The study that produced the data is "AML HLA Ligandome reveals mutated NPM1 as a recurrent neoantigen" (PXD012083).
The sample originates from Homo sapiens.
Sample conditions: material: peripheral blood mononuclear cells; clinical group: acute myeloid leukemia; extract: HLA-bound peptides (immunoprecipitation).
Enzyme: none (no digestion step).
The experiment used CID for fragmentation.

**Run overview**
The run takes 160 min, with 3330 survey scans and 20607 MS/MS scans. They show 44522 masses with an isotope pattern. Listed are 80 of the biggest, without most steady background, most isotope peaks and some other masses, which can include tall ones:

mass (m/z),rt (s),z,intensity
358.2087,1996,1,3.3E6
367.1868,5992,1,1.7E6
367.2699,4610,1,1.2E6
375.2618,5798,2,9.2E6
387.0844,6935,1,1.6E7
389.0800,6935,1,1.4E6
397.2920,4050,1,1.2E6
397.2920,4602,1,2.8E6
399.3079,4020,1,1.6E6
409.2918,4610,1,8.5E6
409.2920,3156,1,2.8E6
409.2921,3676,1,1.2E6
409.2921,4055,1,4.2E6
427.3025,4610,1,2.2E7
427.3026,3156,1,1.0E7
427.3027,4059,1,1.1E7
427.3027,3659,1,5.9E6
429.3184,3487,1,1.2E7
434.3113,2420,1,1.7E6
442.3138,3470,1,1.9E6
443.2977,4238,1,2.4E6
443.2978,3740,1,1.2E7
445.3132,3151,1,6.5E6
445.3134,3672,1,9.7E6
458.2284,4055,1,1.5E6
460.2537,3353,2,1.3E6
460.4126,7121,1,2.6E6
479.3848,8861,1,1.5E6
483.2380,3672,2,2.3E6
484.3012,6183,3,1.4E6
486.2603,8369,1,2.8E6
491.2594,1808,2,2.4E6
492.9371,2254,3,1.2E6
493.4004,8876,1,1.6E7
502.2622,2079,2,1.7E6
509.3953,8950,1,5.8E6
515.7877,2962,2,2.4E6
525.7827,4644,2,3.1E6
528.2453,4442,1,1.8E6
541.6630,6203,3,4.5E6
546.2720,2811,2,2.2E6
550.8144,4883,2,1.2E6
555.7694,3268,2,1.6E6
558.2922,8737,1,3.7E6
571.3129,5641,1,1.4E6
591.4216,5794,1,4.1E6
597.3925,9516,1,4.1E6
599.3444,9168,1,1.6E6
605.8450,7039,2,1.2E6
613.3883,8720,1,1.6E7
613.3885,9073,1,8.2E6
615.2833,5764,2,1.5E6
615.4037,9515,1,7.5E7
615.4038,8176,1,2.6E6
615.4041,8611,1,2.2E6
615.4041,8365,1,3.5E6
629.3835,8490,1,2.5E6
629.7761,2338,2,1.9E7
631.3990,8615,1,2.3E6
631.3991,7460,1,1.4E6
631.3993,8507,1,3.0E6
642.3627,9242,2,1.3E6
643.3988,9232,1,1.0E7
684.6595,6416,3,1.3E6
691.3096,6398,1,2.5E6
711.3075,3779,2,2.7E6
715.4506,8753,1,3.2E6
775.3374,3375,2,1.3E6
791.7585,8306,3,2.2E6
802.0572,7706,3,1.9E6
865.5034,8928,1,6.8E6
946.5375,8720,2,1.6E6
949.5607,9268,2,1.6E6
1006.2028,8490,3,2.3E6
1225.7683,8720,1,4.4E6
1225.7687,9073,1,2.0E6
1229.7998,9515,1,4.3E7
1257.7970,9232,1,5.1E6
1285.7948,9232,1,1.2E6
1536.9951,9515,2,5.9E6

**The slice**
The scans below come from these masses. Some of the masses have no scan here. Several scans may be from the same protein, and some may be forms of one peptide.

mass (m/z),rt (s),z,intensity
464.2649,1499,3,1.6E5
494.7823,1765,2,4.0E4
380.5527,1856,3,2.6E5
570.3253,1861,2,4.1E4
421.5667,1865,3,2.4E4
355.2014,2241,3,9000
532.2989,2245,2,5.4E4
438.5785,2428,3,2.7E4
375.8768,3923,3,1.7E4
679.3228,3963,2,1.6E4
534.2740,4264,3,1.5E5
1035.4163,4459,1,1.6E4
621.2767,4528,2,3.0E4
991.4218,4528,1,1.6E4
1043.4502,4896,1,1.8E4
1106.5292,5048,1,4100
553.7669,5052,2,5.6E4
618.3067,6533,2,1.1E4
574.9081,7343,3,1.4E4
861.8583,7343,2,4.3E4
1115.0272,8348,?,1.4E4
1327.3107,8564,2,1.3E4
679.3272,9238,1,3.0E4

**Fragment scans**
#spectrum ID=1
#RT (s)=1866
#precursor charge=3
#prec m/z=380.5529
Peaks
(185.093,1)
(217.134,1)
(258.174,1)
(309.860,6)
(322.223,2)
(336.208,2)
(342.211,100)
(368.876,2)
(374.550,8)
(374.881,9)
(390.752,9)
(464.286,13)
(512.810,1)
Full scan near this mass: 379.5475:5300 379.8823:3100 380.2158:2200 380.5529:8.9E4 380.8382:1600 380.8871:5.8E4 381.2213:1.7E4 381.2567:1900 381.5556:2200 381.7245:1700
Annotated peaks:
| m/z | ion |
|---|---|
| 258.174 | y4(2+) |
| 322.223 | y5(2+) |
| 390.752 | y6(2+) |
| 464.286 | y7(2+) |
| 309.860 | y7(3+) |
| 512.810 | y8(2+) |
| 342.211 | y8(3+) |
| 185.093 | a2 |
| 374.550 | precursor-H2O(3+) |
| 374.881 | precursor-NH3(3+) |
Leading candidate: DPFHKAIRR (very high)

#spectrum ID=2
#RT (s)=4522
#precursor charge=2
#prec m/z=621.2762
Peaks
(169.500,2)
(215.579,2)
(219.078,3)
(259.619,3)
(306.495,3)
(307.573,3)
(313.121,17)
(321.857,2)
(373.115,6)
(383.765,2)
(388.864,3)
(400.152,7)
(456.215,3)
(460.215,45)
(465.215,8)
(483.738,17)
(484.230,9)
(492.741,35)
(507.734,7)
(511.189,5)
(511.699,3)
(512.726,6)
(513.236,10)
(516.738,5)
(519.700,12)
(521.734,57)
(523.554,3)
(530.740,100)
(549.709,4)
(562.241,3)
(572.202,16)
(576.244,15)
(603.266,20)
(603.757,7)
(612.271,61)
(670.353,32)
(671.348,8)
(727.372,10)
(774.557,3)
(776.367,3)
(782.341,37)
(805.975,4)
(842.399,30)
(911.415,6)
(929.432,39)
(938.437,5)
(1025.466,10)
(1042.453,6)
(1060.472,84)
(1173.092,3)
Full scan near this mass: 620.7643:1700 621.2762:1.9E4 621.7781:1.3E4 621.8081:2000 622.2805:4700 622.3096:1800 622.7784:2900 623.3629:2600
Annotated peaks:
| m/z | ion |
|---|---|
| 313.121 | y2 |
| 400.152 | y3 |
| 572.202 | y5 |
| 782.341 | y7 |
| 938.437 | y8 |
| 1025.466 | y9 |
| 513.236 | y9(2+) |
| 460.215 | b4 |
| 670.353 | b6 |
| 727.372 | b7 |
| 842.399 | b8 |
| 929.432 | b9 |
| 465.215 | b9(2+) |
| 1060.472 | b10 |
| 530.740 | b10(2+) |
| 911.415 | b9-H2O |
| 456.215 | b9-H2O(2+) |
| 1042.453 | b10-H2O |
| 521.734 | b10-H2O(2+) |
| 612.271 | precursor-H2O(2+) |
| 219.078 | int(SM) |
Leading candidate: DTSRPLGDSMY (very high)

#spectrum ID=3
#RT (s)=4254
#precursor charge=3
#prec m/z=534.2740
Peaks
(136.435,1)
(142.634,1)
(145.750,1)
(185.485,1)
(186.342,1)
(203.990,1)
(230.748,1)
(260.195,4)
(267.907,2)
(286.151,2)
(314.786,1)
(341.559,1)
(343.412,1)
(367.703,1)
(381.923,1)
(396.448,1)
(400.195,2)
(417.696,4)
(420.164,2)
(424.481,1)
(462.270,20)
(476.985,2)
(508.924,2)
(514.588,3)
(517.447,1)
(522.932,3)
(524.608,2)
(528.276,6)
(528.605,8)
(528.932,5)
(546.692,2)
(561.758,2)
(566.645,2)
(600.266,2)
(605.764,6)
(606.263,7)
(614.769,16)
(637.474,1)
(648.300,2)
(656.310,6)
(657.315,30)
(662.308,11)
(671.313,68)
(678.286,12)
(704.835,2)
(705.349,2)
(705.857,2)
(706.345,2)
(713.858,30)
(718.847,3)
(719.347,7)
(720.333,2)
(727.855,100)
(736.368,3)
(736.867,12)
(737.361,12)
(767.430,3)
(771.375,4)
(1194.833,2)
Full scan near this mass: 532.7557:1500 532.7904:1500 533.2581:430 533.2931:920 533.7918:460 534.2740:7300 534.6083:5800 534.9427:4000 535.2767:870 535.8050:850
Annotated peaks:
| m/z | ion |
|---|---|
| 260.195 | y2 |
| 767.430 | y7 |
| 462.270 | y8(2+) |
| 286.151 | b2 |
| 400.195 | b3 |
| 678.286 | b5 |
| 417.696 | b6(2+) |
| 614.769 | b10(2+) |
| 671.313 | b11(2+) |
| 727.855 | b12(2+) |
| 713.858 | y12-H2O(2+) |
| 605.764 | b10-H2O(2+) |
| 606.263 | b10-NH3(2+) |
| 662.308 | b11-H2O(2+) |
| 718.847 | b12-H2O(2+) |
| 719.347 | b12-NH3(2+) |
| 528.276 | precursor-H2O(3+) |
Leading candidate: RENYDRGYSSLLK (very high)

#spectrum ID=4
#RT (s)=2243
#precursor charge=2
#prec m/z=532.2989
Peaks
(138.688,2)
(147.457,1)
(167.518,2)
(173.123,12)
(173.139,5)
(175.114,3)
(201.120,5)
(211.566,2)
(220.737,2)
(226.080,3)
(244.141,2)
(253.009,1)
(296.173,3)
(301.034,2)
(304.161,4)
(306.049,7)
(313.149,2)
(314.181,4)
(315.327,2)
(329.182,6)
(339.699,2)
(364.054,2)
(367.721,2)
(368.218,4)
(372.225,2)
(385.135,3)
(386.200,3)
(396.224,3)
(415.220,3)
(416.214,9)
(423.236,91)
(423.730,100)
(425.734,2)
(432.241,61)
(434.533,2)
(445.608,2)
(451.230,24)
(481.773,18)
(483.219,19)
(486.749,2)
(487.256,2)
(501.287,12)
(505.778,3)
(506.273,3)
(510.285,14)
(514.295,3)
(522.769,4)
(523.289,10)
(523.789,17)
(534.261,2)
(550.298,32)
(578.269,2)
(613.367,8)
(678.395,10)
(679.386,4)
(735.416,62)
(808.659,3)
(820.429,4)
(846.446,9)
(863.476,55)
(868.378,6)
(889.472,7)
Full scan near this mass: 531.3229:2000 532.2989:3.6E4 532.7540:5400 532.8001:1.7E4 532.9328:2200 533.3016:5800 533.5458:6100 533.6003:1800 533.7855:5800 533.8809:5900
Annotated peaks:
| m/z | ion |
|---|---|
| 304.161 | y2 |
| 451.230 | y3 |
| 550.298 | y4 |
| 678.395 | y5 |
| 339.699 | y5(2+) |
| 735.416 | y6 |
| 863.476 | y7 |
| 432.241 | y7(2+) |
| 481.773 | y8(2+) |
| 201.120 | b2 |
| 329.182 | b3 |
| 386.200 | b4 |
| 514.295 | b5 |
| 613.367 | b6 |
| 889.472 | b8 |
| 846.446 | y7-NH3 |
| 423.236 | y7-H2O(2+) |
| 423.730 | y7-NH3(2+) |
| 523.289 | precursor-H2O(2+) |
| 523.789 | precursor-NH3(2+) |
| 314.181 | int(QGK) |
Leading candidate: TVQGKVFER (very high)

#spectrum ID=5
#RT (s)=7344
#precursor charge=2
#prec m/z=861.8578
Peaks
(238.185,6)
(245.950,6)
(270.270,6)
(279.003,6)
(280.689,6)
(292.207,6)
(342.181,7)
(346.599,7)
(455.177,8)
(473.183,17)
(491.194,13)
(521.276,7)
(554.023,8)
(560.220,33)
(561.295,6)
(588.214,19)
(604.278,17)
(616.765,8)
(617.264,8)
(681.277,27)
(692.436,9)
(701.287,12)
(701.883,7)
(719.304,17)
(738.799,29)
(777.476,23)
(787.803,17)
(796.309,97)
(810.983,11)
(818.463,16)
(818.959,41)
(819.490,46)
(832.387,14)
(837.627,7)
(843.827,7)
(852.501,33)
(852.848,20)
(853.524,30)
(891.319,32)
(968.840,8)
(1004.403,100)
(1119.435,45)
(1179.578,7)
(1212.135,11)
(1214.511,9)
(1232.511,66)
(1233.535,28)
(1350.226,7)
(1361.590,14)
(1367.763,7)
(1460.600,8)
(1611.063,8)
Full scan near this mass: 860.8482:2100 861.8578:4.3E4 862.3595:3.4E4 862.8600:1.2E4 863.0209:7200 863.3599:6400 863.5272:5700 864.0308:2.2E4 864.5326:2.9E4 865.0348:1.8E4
Annotated peaks:
| m/z | ion |
|---|---|
| 491.194 | y4 |
| 604.278 | y5 |
| 719.304 | y6 |
| 832.387 | y7 |
| 891.319 | b8 |
| 1004.403 | b9 |
| 1119.435 | b10 |
| 560.220 | b10(2+) |
| 1232.511 | b11 |
| 616.765 | b11(2+) |
| 681.277 | b12(2+) |
| 738.799 | b13(2+) |
| 796.309 | b14(2+) |
| 473.183 | y4-H2O |
| 701.287 | y6-H2O |
| 1214.511 | b11-H2O |
| 852.848 | precursor-H2O(2+) |
| 617.264 | b11(2+) 13C |
Leading candidate: HDGHDDDVIDIEDDL (very high)

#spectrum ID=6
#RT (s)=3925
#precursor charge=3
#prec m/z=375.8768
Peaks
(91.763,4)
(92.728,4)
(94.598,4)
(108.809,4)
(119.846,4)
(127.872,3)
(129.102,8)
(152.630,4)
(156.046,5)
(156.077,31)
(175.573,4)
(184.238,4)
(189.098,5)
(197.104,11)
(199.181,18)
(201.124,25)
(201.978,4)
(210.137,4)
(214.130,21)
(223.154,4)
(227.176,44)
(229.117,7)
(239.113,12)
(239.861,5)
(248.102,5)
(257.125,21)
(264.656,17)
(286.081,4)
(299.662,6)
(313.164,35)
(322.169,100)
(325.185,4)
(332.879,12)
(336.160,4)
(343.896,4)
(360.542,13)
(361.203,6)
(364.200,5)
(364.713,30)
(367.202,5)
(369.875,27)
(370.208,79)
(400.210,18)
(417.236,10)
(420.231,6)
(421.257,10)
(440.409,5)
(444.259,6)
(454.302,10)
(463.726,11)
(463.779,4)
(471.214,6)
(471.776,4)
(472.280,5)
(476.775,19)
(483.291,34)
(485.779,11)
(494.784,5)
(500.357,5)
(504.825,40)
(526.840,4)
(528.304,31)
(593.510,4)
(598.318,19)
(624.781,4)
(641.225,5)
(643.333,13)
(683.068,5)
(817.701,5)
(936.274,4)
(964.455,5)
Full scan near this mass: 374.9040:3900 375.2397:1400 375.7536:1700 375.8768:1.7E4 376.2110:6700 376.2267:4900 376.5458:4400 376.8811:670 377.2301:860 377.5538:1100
Annotated peaks:
| m/z | ion |
|---|---|
| 156.077 | y1 |
| 257.125 | y2 |
| 370.208 | y3 |
| 483.291 | y4 |
| 598.318 | y5 |
| 299.662 | y5(2+) |
| 214.130 | b2 |
| 400.210 | b3 |
| 528.304 | b4 |
| 264.656 | b4(2+) |
| 643.333 | b5 |
| 322.169 | b5(2+) |
| 485.779 | b8(2+) |
| 239.113 | y2-H2O |
| 197.104 | b2-NH3 |
| 313.164 | b5-H2O(2+) |
| 476.775 | b8-H2O(2+) |
| 369.875 | precursor-H2O(3+) |
| 199.181 | int(IL-CO) |
| 201.124 | int(DI-CO) |
| 227.176 | int(IL) |
| 229.117 | int(DI) |
Leading candidate: GRWKDILTH (very high)

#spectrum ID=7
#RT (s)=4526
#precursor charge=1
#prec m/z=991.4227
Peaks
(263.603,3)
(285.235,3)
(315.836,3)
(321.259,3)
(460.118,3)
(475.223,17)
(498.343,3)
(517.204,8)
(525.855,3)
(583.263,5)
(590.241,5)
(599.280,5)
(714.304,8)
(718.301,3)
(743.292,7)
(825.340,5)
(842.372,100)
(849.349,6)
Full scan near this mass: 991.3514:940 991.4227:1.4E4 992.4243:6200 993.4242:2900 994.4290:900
Annotated peaks:
| m/z | ion |
|---|---|
| 475.223 | y4 |
| 590.241 | y5 |
| 718.301 | y6 |
| 849.349 | y7 |
| 517.204 | b5 |
| 743.292 | b7 |
| 842.372 | b8 |
| 825.340 | b8-NH3 |
Leading candidate: AAMQDPEVM (very high)

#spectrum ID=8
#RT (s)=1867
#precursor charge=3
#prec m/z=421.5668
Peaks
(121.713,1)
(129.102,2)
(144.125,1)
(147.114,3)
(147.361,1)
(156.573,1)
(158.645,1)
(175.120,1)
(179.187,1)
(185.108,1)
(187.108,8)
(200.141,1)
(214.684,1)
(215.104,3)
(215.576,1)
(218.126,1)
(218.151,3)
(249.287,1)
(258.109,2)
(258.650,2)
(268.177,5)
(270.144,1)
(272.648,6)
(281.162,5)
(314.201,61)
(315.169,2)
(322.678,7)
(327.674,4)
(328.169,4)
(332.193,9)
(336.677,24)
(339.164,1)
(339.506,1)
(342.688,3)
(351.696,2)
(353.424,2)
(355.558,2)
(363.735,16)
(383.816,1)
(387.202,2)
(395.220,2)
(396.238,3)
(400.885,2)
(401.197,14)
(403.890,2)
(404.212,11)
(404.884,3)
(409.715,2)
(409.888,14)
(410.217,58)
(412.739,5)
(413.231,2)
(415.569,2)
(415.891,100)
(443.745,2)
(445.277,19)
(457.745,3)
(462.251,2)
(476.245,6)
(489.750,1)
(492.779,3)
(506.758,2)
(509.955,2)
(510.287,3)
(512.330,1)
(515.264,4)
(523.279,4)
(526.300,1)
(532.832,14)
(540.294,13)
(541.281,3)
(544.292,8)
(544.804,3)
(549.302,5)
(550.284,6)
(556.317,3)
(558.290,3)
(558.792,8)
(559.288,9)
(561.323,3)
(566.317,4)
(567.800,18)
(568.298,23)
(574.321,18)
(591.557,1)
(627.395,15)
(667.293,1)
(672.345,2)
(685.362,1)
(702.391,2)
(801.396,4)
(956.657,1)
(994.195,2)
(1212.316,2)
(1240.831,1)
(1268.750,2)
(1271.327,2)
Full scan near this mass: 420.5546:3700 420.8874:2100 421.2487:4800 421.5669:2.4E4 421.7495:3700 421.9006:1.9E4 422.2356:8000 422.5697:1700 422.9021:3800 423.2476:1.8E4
Annotated peaks:
| m/z | ion |
|---|---|
| 147.114 | y1 |
| 218.151 | y2 |
| 332.193 | y3 |
| 445.277 | y4 |
| 574.321 | y5 |
| 702.391 | y6 |
| 351.696 | y6(2+) |
| 489.750 | y8(2+) |
| 567.800 | y9(2+) |
| 561.323 | b4 |
| 281.162 | b4(2+) |
| 409.715 | b6(2+) |
| 523.279 | b8(2+) |
| 558.792 | b9(2+) |
| 129.102 | y1-H2O |
| 200.141 | y2-H2O |
| 315.169 | y3-NH3 |
| 556.317 | y5-H2O |
| 685.362 | y6-NH3 |
| 342.688 | y6-H2O(2+) |
| 559.288 | y9-NH3(2+) |
| 268.177 | b2-NH3 |
| 544.292 | b4-NH3 |
| 272.648 | b4-NH3(2+) |
| 672.345 | b5-NH3 |
| 336.677 | b5-NH3(2+) |
| 801.396 | b6-NH3 |
| 401.197 | b6-NH3(2+) |
| 457.745 | b7-NH3(2+) |
| 550.284 | b9-NH3(2+) |
| 415.569 | precursor-H2O(3+) |
| 415.891 | precursor-NH3(3+) |
| 258.109 | int(EQ) |
| 568.298 | y9(2+) 13C |
Leading candidate: KRFEQEINAK (very high)

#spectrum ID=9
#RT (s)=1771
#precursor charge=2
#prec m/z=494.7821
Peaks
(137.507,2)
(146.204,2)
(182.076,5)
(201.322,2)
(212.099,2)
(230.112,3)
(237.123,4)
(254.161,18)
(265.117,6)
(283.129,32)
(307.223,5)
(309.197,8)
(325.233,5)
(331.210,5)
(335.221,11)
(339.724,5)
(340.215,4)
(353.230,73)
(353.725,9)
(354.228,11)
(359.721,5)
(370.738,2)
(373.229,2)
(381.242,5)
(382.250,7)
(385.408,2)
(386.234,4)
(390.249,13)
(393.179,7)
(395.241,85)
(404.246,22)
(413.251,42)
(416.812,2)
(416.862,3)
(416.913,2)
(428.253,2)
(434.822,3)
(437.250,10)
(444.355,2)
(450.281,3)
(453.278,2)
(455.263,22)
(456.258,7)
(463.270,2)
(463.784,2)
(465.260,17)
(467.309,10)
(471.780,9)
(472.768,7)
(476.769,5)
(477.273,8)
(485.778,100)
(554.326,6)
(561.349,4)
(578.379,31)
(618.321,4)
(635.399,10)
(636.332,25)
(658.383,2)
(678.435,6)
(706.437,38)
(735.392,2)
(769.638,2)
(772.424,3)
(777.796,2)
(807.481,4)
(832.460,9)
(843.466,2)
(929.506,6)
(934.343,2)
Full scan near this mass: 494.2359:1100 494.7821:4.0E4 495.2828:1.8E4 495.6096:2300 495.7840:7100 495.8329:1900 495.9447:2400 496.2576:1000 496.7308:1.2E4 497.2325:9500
Annotated peaks:
| m/z | ion |
|---|---|
| 283.129 | y2 |
| 636.332 | y6 |
| 832.460 | y8 |
| 254.161 | b2 |
| 353.230 | b3 |
| 450.281 | b4 |
| 578.379 | b5 |
| 635.399 | b6 |
| 706.437 | b7 |
| 353.725 | b7(2+) |
| 807.481 | b8 |
| 404.246 | b8(2+) |
| 265.117 | y2-H2O |
| 393.179 | y4-H2O |
| 618.321 | y6-H2O |
| 335.221 | b3-H2O |
| 561.349 | b5-NH3 |
| 309.197 | b6-H2O(2+) |
| 395.241 | b8-H2O(2+) |
| 325.233 | a3 |
| 485.778 | precursor-H2O(2+) |
| 230.112 | int(GAT) |
| 455.263 | int(PKGAT) |
Leading candidate: RPVPKGATY (very high)

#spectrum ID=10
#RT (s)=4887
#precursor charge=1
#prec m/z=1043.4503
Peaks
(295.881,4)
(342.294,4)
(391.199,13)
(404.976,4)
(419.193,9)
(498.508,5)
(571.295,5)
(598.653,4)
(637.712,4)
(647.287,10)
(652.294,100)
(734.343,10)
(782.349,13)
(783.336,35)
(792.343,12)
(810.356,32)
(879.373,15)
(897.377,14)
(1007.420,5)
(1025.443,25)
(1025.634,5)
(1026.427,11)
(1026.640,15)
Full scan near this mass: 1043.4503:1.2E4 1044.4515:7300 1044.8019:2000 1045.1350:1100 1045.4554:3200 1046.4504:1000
Annotated peaks:
| m/z | ion |
|---|---|
| 652.294 | y6 |
| 783.336 | y7 |
| 647.287 | b6 |
| 810.356 | b7 |
| 897.377 | b8 |
| 792.343 | b7-H2O |
| 879.373 | b8-H2O |
| 1025.443 | precursor-H2O |
| 1026.427 | precursor-NH3 |
| 419.193 | int(PTGY) |
Leading candidate: YPMPTGYSQ (very high)

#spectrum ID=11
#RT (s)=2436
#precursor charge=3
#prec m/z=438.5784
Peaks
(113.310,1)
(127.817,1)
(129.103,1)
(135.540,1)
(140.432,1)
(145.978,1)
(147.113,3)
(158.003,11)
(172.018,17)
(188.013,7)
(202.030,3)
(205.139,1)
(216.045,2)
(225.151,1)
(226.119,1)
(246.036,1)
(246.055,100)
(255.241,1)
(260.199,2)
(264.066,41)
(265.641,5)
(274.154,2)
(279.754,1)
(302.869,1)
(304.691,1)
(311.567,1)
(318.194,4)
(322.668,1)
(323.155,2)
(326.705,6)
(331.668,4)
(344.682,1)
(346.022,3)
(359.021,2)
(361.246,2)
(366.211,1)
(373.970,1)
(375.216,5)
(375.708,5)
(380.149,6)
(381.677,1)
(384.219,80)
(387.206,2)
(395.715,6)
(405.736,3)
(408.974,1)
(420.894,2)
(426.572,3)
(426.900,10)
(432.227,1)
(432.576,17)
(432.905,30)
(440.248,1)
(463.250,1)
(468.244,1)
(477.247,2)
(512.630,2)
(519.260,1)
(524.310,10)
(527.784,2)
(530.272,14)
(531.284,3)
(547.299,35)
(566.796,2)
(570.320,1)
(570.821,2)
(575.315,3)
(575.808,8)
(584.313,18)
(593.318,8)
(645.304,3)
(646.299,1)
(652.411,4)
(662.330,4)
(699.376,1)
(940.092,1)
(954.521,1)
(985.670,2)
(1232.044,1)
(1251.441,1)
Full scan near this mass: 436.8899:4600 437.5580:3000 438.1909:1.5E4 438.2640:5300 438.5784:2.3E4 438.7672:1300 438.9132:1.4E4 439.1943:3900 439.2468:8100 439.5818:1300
Annotated peaks:
| m/z | ion |
|---|---|
| 147.113 | y1 |
| 260.199 | y2 |
| 361.246 | y3 |
| 524.310 | y4 |
| 652.411 | y5 |
| 326.705 | y5(2+) |
| 384.219 | y6(2+) |
| 593.318 | y9(2+) |
| 547.299 | b4 |
| 274.154 | b4(2+) |
| 662.330 | b5 |
| 331.668 | b5(2+) |
| 395.715 | b6(2+) |
| 477.247 | b7(2+) |
| 584.313 | b9(2+) |
| 129.103 | y1-H2O |
| 318.194 | y5-NH3(2+) |
| 375.216 | y6-H2O(2+) |
| 375.708 | y6-NH3(2+) |
| 530.272 | b4-NH3 |
| 265.641 | b4-NH3(2+) |
| 645.304 | b5-NH3 |
| 323.155 | b5-NH3(2+) |
| 387.206 | b6-NH3(2+) |
| 468.244 | b7-H2O(2+) |
| 519.260 | b8-NH3(2+) |
| 575.315 | b9-H2O(2+) |
| 432.576 | precursor-H2O(3+) |
| 432.905 | precursor-NH3(3+) |
Leading candidate: KRFDDKYTLK (very high)

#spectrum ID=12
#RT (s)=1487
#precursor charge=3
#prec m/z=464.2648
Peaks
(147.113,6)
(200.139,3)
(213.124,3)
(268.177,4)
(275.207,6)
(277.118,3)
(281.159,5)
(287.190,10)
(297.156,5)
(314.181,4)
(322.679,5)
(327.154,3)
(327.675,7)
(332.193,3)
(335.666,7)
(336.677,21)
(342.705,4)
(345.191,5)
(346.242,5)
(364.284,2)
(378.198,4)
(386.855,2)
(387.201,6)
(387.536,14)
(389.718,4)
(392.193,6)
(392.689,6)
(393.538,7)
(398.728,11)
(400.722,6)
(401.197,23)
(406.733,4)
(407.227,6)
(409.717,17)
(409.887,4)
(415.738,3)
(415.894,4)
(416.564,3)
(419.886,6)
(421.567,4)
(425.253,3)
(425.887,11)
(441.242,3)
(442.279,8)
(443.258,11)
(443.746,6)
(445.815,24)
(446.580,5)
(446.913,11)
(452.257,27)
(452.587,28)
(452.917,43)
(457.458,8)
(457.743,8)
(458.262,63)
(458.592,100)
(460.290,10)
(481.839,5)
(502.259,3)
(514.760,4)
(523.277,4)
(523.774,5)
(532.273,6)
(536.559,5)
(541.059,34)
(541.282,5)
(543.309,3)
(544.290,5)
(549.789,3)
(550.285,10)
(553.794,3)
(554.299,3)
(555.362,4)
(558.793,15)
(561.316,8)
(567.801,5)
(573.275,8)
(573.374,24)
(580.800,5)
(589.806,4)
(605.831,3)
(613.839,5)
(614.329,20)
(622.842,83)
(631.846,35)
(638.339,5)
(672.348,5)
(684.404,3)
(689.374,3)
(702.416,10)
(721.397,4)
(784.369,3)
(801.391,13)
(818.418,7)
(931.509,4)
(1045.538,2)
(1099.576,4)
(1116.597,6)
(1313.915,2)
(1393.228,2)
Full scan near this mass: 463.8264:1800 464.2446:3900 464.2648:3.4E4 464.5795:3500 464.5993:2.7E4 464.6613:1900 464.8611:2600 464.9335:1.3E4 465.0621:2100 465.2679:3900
Compared with scan 8, this peptide measures about 128.09 Da heavier. Recurring here: scan 8's b4, b4(2+), b6(2+), b8(2+), b9(2+) and y1. Shifted by that mass, divided by the ion's charge: that scan's y2 to 346.242 (y3 here), y3 to 460.290 (y4 here), y4 to 573.374 (y5 here), y5 to 702.416 (y6 here), y6(2+) to 415.738 (y7(2+) here).
Annotated peaks:
| m/z | ion |
|---|---|
| 147.113 | y1 |
| 275.207 | y2 |
| 346.242 | y3 |
| 460.290 | y4 |
| 573.374 | y5 |
| 287.190 | y5(2+) |
| 702.416 | y6 |
| 415.738 | y7(2+) |
| 553.794 | y9(2+) |
| 631.846 | y10(2+) |
| 421.567 | y10(3+) |
| 561.316 | b4 |
| 281.159 | b4(2+) |
| 689.374 | b5 |
| 345.191 | b5(2+) |
| 818.418 | b6 |
| 409.717 | b6(2+) |
| 931.509 | b7 |
| 1045.538 | b8 |
| 523.277 | b8(2+) |
| 1116.597 | b9 |
| 558.793 | b9(2+) |
| 622.842 | b10(2+) |
| 442.279 | y4-H2O |
| 443.258 | y4-NH3 |
| 684.404 | y6-H2O |
| 342.705 | y6-H2O(2+) |
| 406.733 | y7-H2O(2+) |
| 407.227 | y7-NH3(2+) |
| 268.177 | b2-NH3 |
| 543.309 | b4-H2O |
| 544.290 | b4-NH3 |
| 672.348 | b5-NH3 |
| 336.677 | b5-NH3(2+) |
| 801.391 | b6-NH3 |
| 401.197 | b6-NH3(2+) |
| 457.743 | b7-NH3(2+) |
| 514.760 | b8-NH3(2+) |
| 549.789 | b9-H2O(2+) |
| 550.285 | b9-NH3(2+) |
| 613.839 | b10-H2O(2+) |
| 614.329 | b10-NH3(2+) |
| 458.262 | precursor-H2O(3+) |
| 458.592 | precursor-NH3(3+) |
| 200.139 | int(AK) |
| 277.118 | int(FE) |
| 314.181 | int(NAK) |
| 554.299 | y9(2+) 13C |
Leading candidate: KRFEQEINAKK (very high)

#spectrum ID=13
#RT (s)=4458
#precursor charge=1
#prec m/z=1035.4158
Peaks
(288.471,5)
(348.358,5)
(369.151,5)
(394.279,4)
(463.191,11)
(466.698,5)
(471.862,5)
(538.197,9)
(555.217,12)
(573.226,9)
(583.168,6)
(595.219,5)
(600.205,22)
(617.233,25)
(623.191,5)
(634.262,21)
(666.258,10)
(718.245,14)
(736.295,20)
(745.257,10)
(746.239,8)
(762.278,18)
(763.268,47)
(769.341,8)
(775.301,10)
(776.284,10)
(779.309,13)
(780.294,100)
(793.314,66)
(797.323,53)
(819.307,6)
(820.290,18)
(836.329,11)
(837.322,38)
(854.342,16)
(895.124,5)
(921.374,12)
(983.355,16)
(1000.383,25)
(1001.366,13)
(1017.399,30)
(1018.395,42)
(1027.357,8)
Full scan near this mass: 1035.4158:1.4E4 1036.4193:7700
Annotated peaks:
| m/z | ion |
|---|---|
| 573.226 | y5 |
| 736.295 | y6 |
| 793.314 | y7 |
| 921.374 | y8 |
| 463.191 | b4 |
| 634.262 | b6 |
| 797.323 | b7 |
| 854.342 | b8 |
| 776.284 | y7-NH3 |
| 617.233 | b6-NH3 |
| 779.309 | b7-H2O |
| 780.294 | b7-NH3 |
| 836.329 | b8-H2O |
| 837.322 | b8-NH3 |
| 1017.399 | precursor-H2O |
| 1018.395 | precursor-NH3 |
Leading candidate: NQGYGNYGY (very high)

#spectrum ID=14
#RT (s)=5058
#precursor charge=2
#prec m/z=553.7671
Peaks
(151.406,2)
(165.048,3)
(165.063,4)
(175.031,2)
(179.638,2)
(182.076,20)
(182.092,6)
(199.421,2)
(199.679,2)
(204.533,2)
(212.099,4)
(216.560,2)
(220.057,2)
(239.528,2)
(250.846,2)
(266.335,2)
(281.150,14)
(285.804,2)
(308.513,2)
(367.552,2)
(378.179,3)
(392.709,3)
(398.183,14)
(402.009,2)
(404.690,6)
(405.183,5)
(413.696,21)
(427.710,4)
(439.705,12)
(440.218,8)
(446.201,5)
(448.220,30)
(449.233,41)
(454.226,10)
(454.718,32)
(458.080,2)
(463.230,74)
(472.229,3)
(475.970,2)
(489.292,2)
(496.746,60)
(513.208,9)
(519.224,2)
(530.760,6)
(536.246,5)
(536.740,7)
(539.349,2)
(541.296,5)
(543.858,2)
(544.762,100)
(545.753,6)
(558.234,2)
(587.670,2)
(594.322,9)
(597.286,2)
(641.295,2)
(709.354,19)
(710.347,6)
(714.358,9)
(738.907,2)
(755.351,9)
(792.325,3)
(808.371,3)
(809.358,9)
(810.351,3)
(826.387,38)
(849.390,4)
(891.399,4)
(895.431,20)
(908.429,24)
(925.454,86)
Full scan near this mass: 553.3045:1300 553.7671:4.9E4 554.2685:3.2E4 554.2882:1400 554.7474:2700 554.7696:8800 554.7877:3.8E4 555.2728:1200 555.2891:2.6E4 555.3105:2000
Annotated peaks:
| m/z | ion |
|---|---|
| 281.150 | y2 |
| 594.322 | y5 |
| 709.354 | y6 |
| 895.431 | y7 |
| 448.220 | y7(2+) |
| 496.746 | y8(2+) |
| 398.183 | b3 |
| 513.208 | b4 |
| 755.351 | b6 |
| 378.179 | b6(2+) |
| 826.387 | b7 |
| 413.696 | b7(2+) |
| 925.454 | b8 |
| 463.230 | b8(2+) |
| 439.705 | y7-NH3(2+) |
| 808.371 | b7-H2O |
| 809.358 | b7-NH3 |
| 404.690 | b7-H2O(2+) |
| 405.183 | b7-NH3(2+) |
| 908.429 | b8-NH3 |
| 454.226 | b8-H2O(2+) |
| 454.718 | b8-NH3(2+) |
| 544.762 | precursor-H2O(2+) |
Leading candidate: NPWDNKAVY (high)

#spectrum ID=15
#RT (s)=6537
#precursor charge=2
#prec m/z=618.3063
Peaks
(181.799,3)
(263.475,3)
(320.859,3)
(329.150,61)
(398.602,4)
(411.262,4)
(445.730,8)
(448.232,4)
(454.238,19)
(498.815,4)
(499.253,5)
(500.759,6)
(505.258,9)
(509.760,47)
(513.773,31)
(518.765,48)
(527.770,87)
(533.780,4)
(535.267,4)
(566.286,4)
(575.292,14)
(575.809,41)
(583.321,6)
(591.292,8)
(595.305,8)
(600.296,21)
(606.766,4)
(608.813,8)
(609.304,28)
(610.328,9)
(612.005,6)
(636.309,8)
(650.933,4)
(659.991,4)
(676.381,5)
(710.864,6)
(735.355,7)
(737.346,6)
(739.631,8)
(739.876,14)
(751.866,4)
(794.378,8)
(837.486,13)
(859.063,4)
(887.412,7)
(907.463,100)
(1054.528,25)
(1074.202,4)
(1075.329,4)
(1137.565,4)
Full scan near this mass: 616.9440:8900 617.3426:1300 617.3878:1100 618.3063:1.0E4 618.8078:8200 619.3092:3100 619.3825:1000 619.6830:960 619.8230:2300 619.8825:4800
Annotated peaks:
| m/z | ion |
|---|---|
| 329.150 | y2 |
| 499.253 | y4 |
| 600.296 | y5 |
| 448.232 | b4 |
| 535.267 | b5 |
| 636.309 | b6 |
| 737.346 | b7 |
| 794.378 | b8 |
| 907.463 | b9 |
| 454.238 | b9(2+) |
| 1054.528 | b10 |
| 527.770 | b10(2+) |
| 445.730 | b9-NH3(2+) |
| 518.765 | b10-H2O(2+) |
| 609.304 | precursor-H2O(2+) |
Leading candidate: GRFSSTTGLFY (very high)

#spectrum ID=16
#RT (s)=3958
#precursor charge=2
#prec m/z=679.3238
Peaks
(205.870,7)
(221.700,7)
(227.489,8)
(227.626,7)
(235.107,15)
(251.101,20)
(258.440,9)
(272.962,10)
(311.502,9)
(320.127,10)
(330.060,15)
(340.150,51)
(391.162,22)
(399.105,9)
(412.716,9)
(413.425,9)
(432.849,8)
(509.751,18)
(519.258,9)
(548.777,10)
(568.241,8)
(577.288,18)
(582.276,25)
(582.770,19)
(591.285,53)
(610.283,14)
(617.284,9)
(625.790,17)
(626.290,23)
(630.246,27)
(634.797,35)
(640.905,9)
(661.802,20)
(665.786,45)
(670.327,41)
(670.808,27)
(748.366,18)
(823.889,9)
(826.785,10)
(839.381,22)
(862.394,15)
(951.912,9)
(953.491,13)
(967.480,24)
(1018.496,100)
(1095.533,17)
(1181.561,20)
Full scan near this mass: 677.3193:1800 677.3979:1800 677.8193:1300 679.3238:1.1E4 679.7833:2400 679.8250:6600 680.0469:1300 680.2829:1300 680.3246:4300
Annotated peaks:
| m/z | ion |
|---|---|
| 340.150 | y3 |
| 610.283 | y6 |
| 839.381 | y8 |
| 967.480 | y9 |
| 1095.533 | y11 |
| 320.127 | b3 |
| 391.162 | b4 |
| 519.258 | b5 |
| 748.366 | b7 |
| 862.394 | b8 |
| 1018.496 | b10 |
| 509.751 | b10(2+) |
| 1181.561 | b11 |
| 591.285 | b11(2+) |
| 634.797 | b12(2+) |
| 582.276 | b11-H2O(2+) |
| 582.770 | b11-NH3(2+) |
| 625.790 | b12-H2O(2+) |
| 626.290 | b12-NH3(2+) |
| 235.107 | a2 |
| 670.327 | precursor-H2O(2+) |
| 670.808 | precursor-NH3(2+) |
| 251.101 | int(YS) |
Leading candidate: DFGAKTQNGVYSA (very high)

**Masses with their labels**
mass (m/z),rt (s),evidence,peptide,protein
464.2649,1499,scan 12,KRFEQEINAKK,STK10
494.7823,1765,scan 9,RPVPKGATY,RPL15
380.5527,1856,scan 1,DPFHKAIRR,RPL15
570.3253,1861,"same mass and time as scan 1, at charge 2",DPFHKAIRR,RPL15
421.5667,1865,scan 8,KRFEQEINAK,STK10
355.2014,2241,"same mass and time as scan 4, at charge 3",TVQGKVFER,LYZ
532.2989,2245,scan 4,TVQGKVFER,LYZ
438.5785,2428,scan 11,KRFDDKYTLK,SPCS2
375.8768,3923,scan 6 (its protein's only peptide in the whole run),GRWKDILTH,CHD6 (rests on one peptide)
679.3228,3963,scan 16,DFGAKTQNGVYSA,DDX5
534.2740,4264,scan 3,RENYDRGYSSLLK,DDX5
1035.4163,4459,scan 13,NQGYGNYGY,HNRNPD
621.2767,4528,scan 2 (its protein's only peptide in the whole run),DTSRPLGDSMY,NBR1 (rests on one peptide)
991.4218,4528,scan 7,AAMQDPEVM,ST13P5 (or a close relative)
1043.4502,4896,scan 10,YPMPTGYSQ,DDX5
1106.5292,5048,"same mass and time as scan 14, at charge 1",NPWDNKAVY,SYVN1
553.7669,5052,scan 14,NPWDNKAVY,SYVN1
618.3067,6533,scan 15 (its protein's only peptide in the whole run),GRFSSTTGLFY,PRKX (rests on one peptide)
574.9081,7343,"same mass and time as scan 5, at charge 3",HDGHDDDVIDIEDDL,CANX
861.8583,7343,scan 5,HDGHDDDVIDIEDDL,CANX
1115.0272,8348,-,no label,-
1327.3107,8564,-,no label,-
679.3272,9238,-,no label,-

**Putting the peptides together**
- Scans 1 and 9: 2 peptides of Large ribosomal subunit protein eL15 (RPL15, P61313). These scans cover residues 73-81 and 136-144 of its 204 residues.
- Scans 3, 10 and 16: 3 peptides of Probable ATP-dependent RNA helicase DDX5 (DDX5, P17844). These scans cover residues 511-523, 525-537 and 606-614 of its 614 residues.
- Scans 8 and 12: 2 peptides of Serine/threonine-protein kinase 10 (STK10, O94804). These scans cover residues 596-606 of its 968 residues.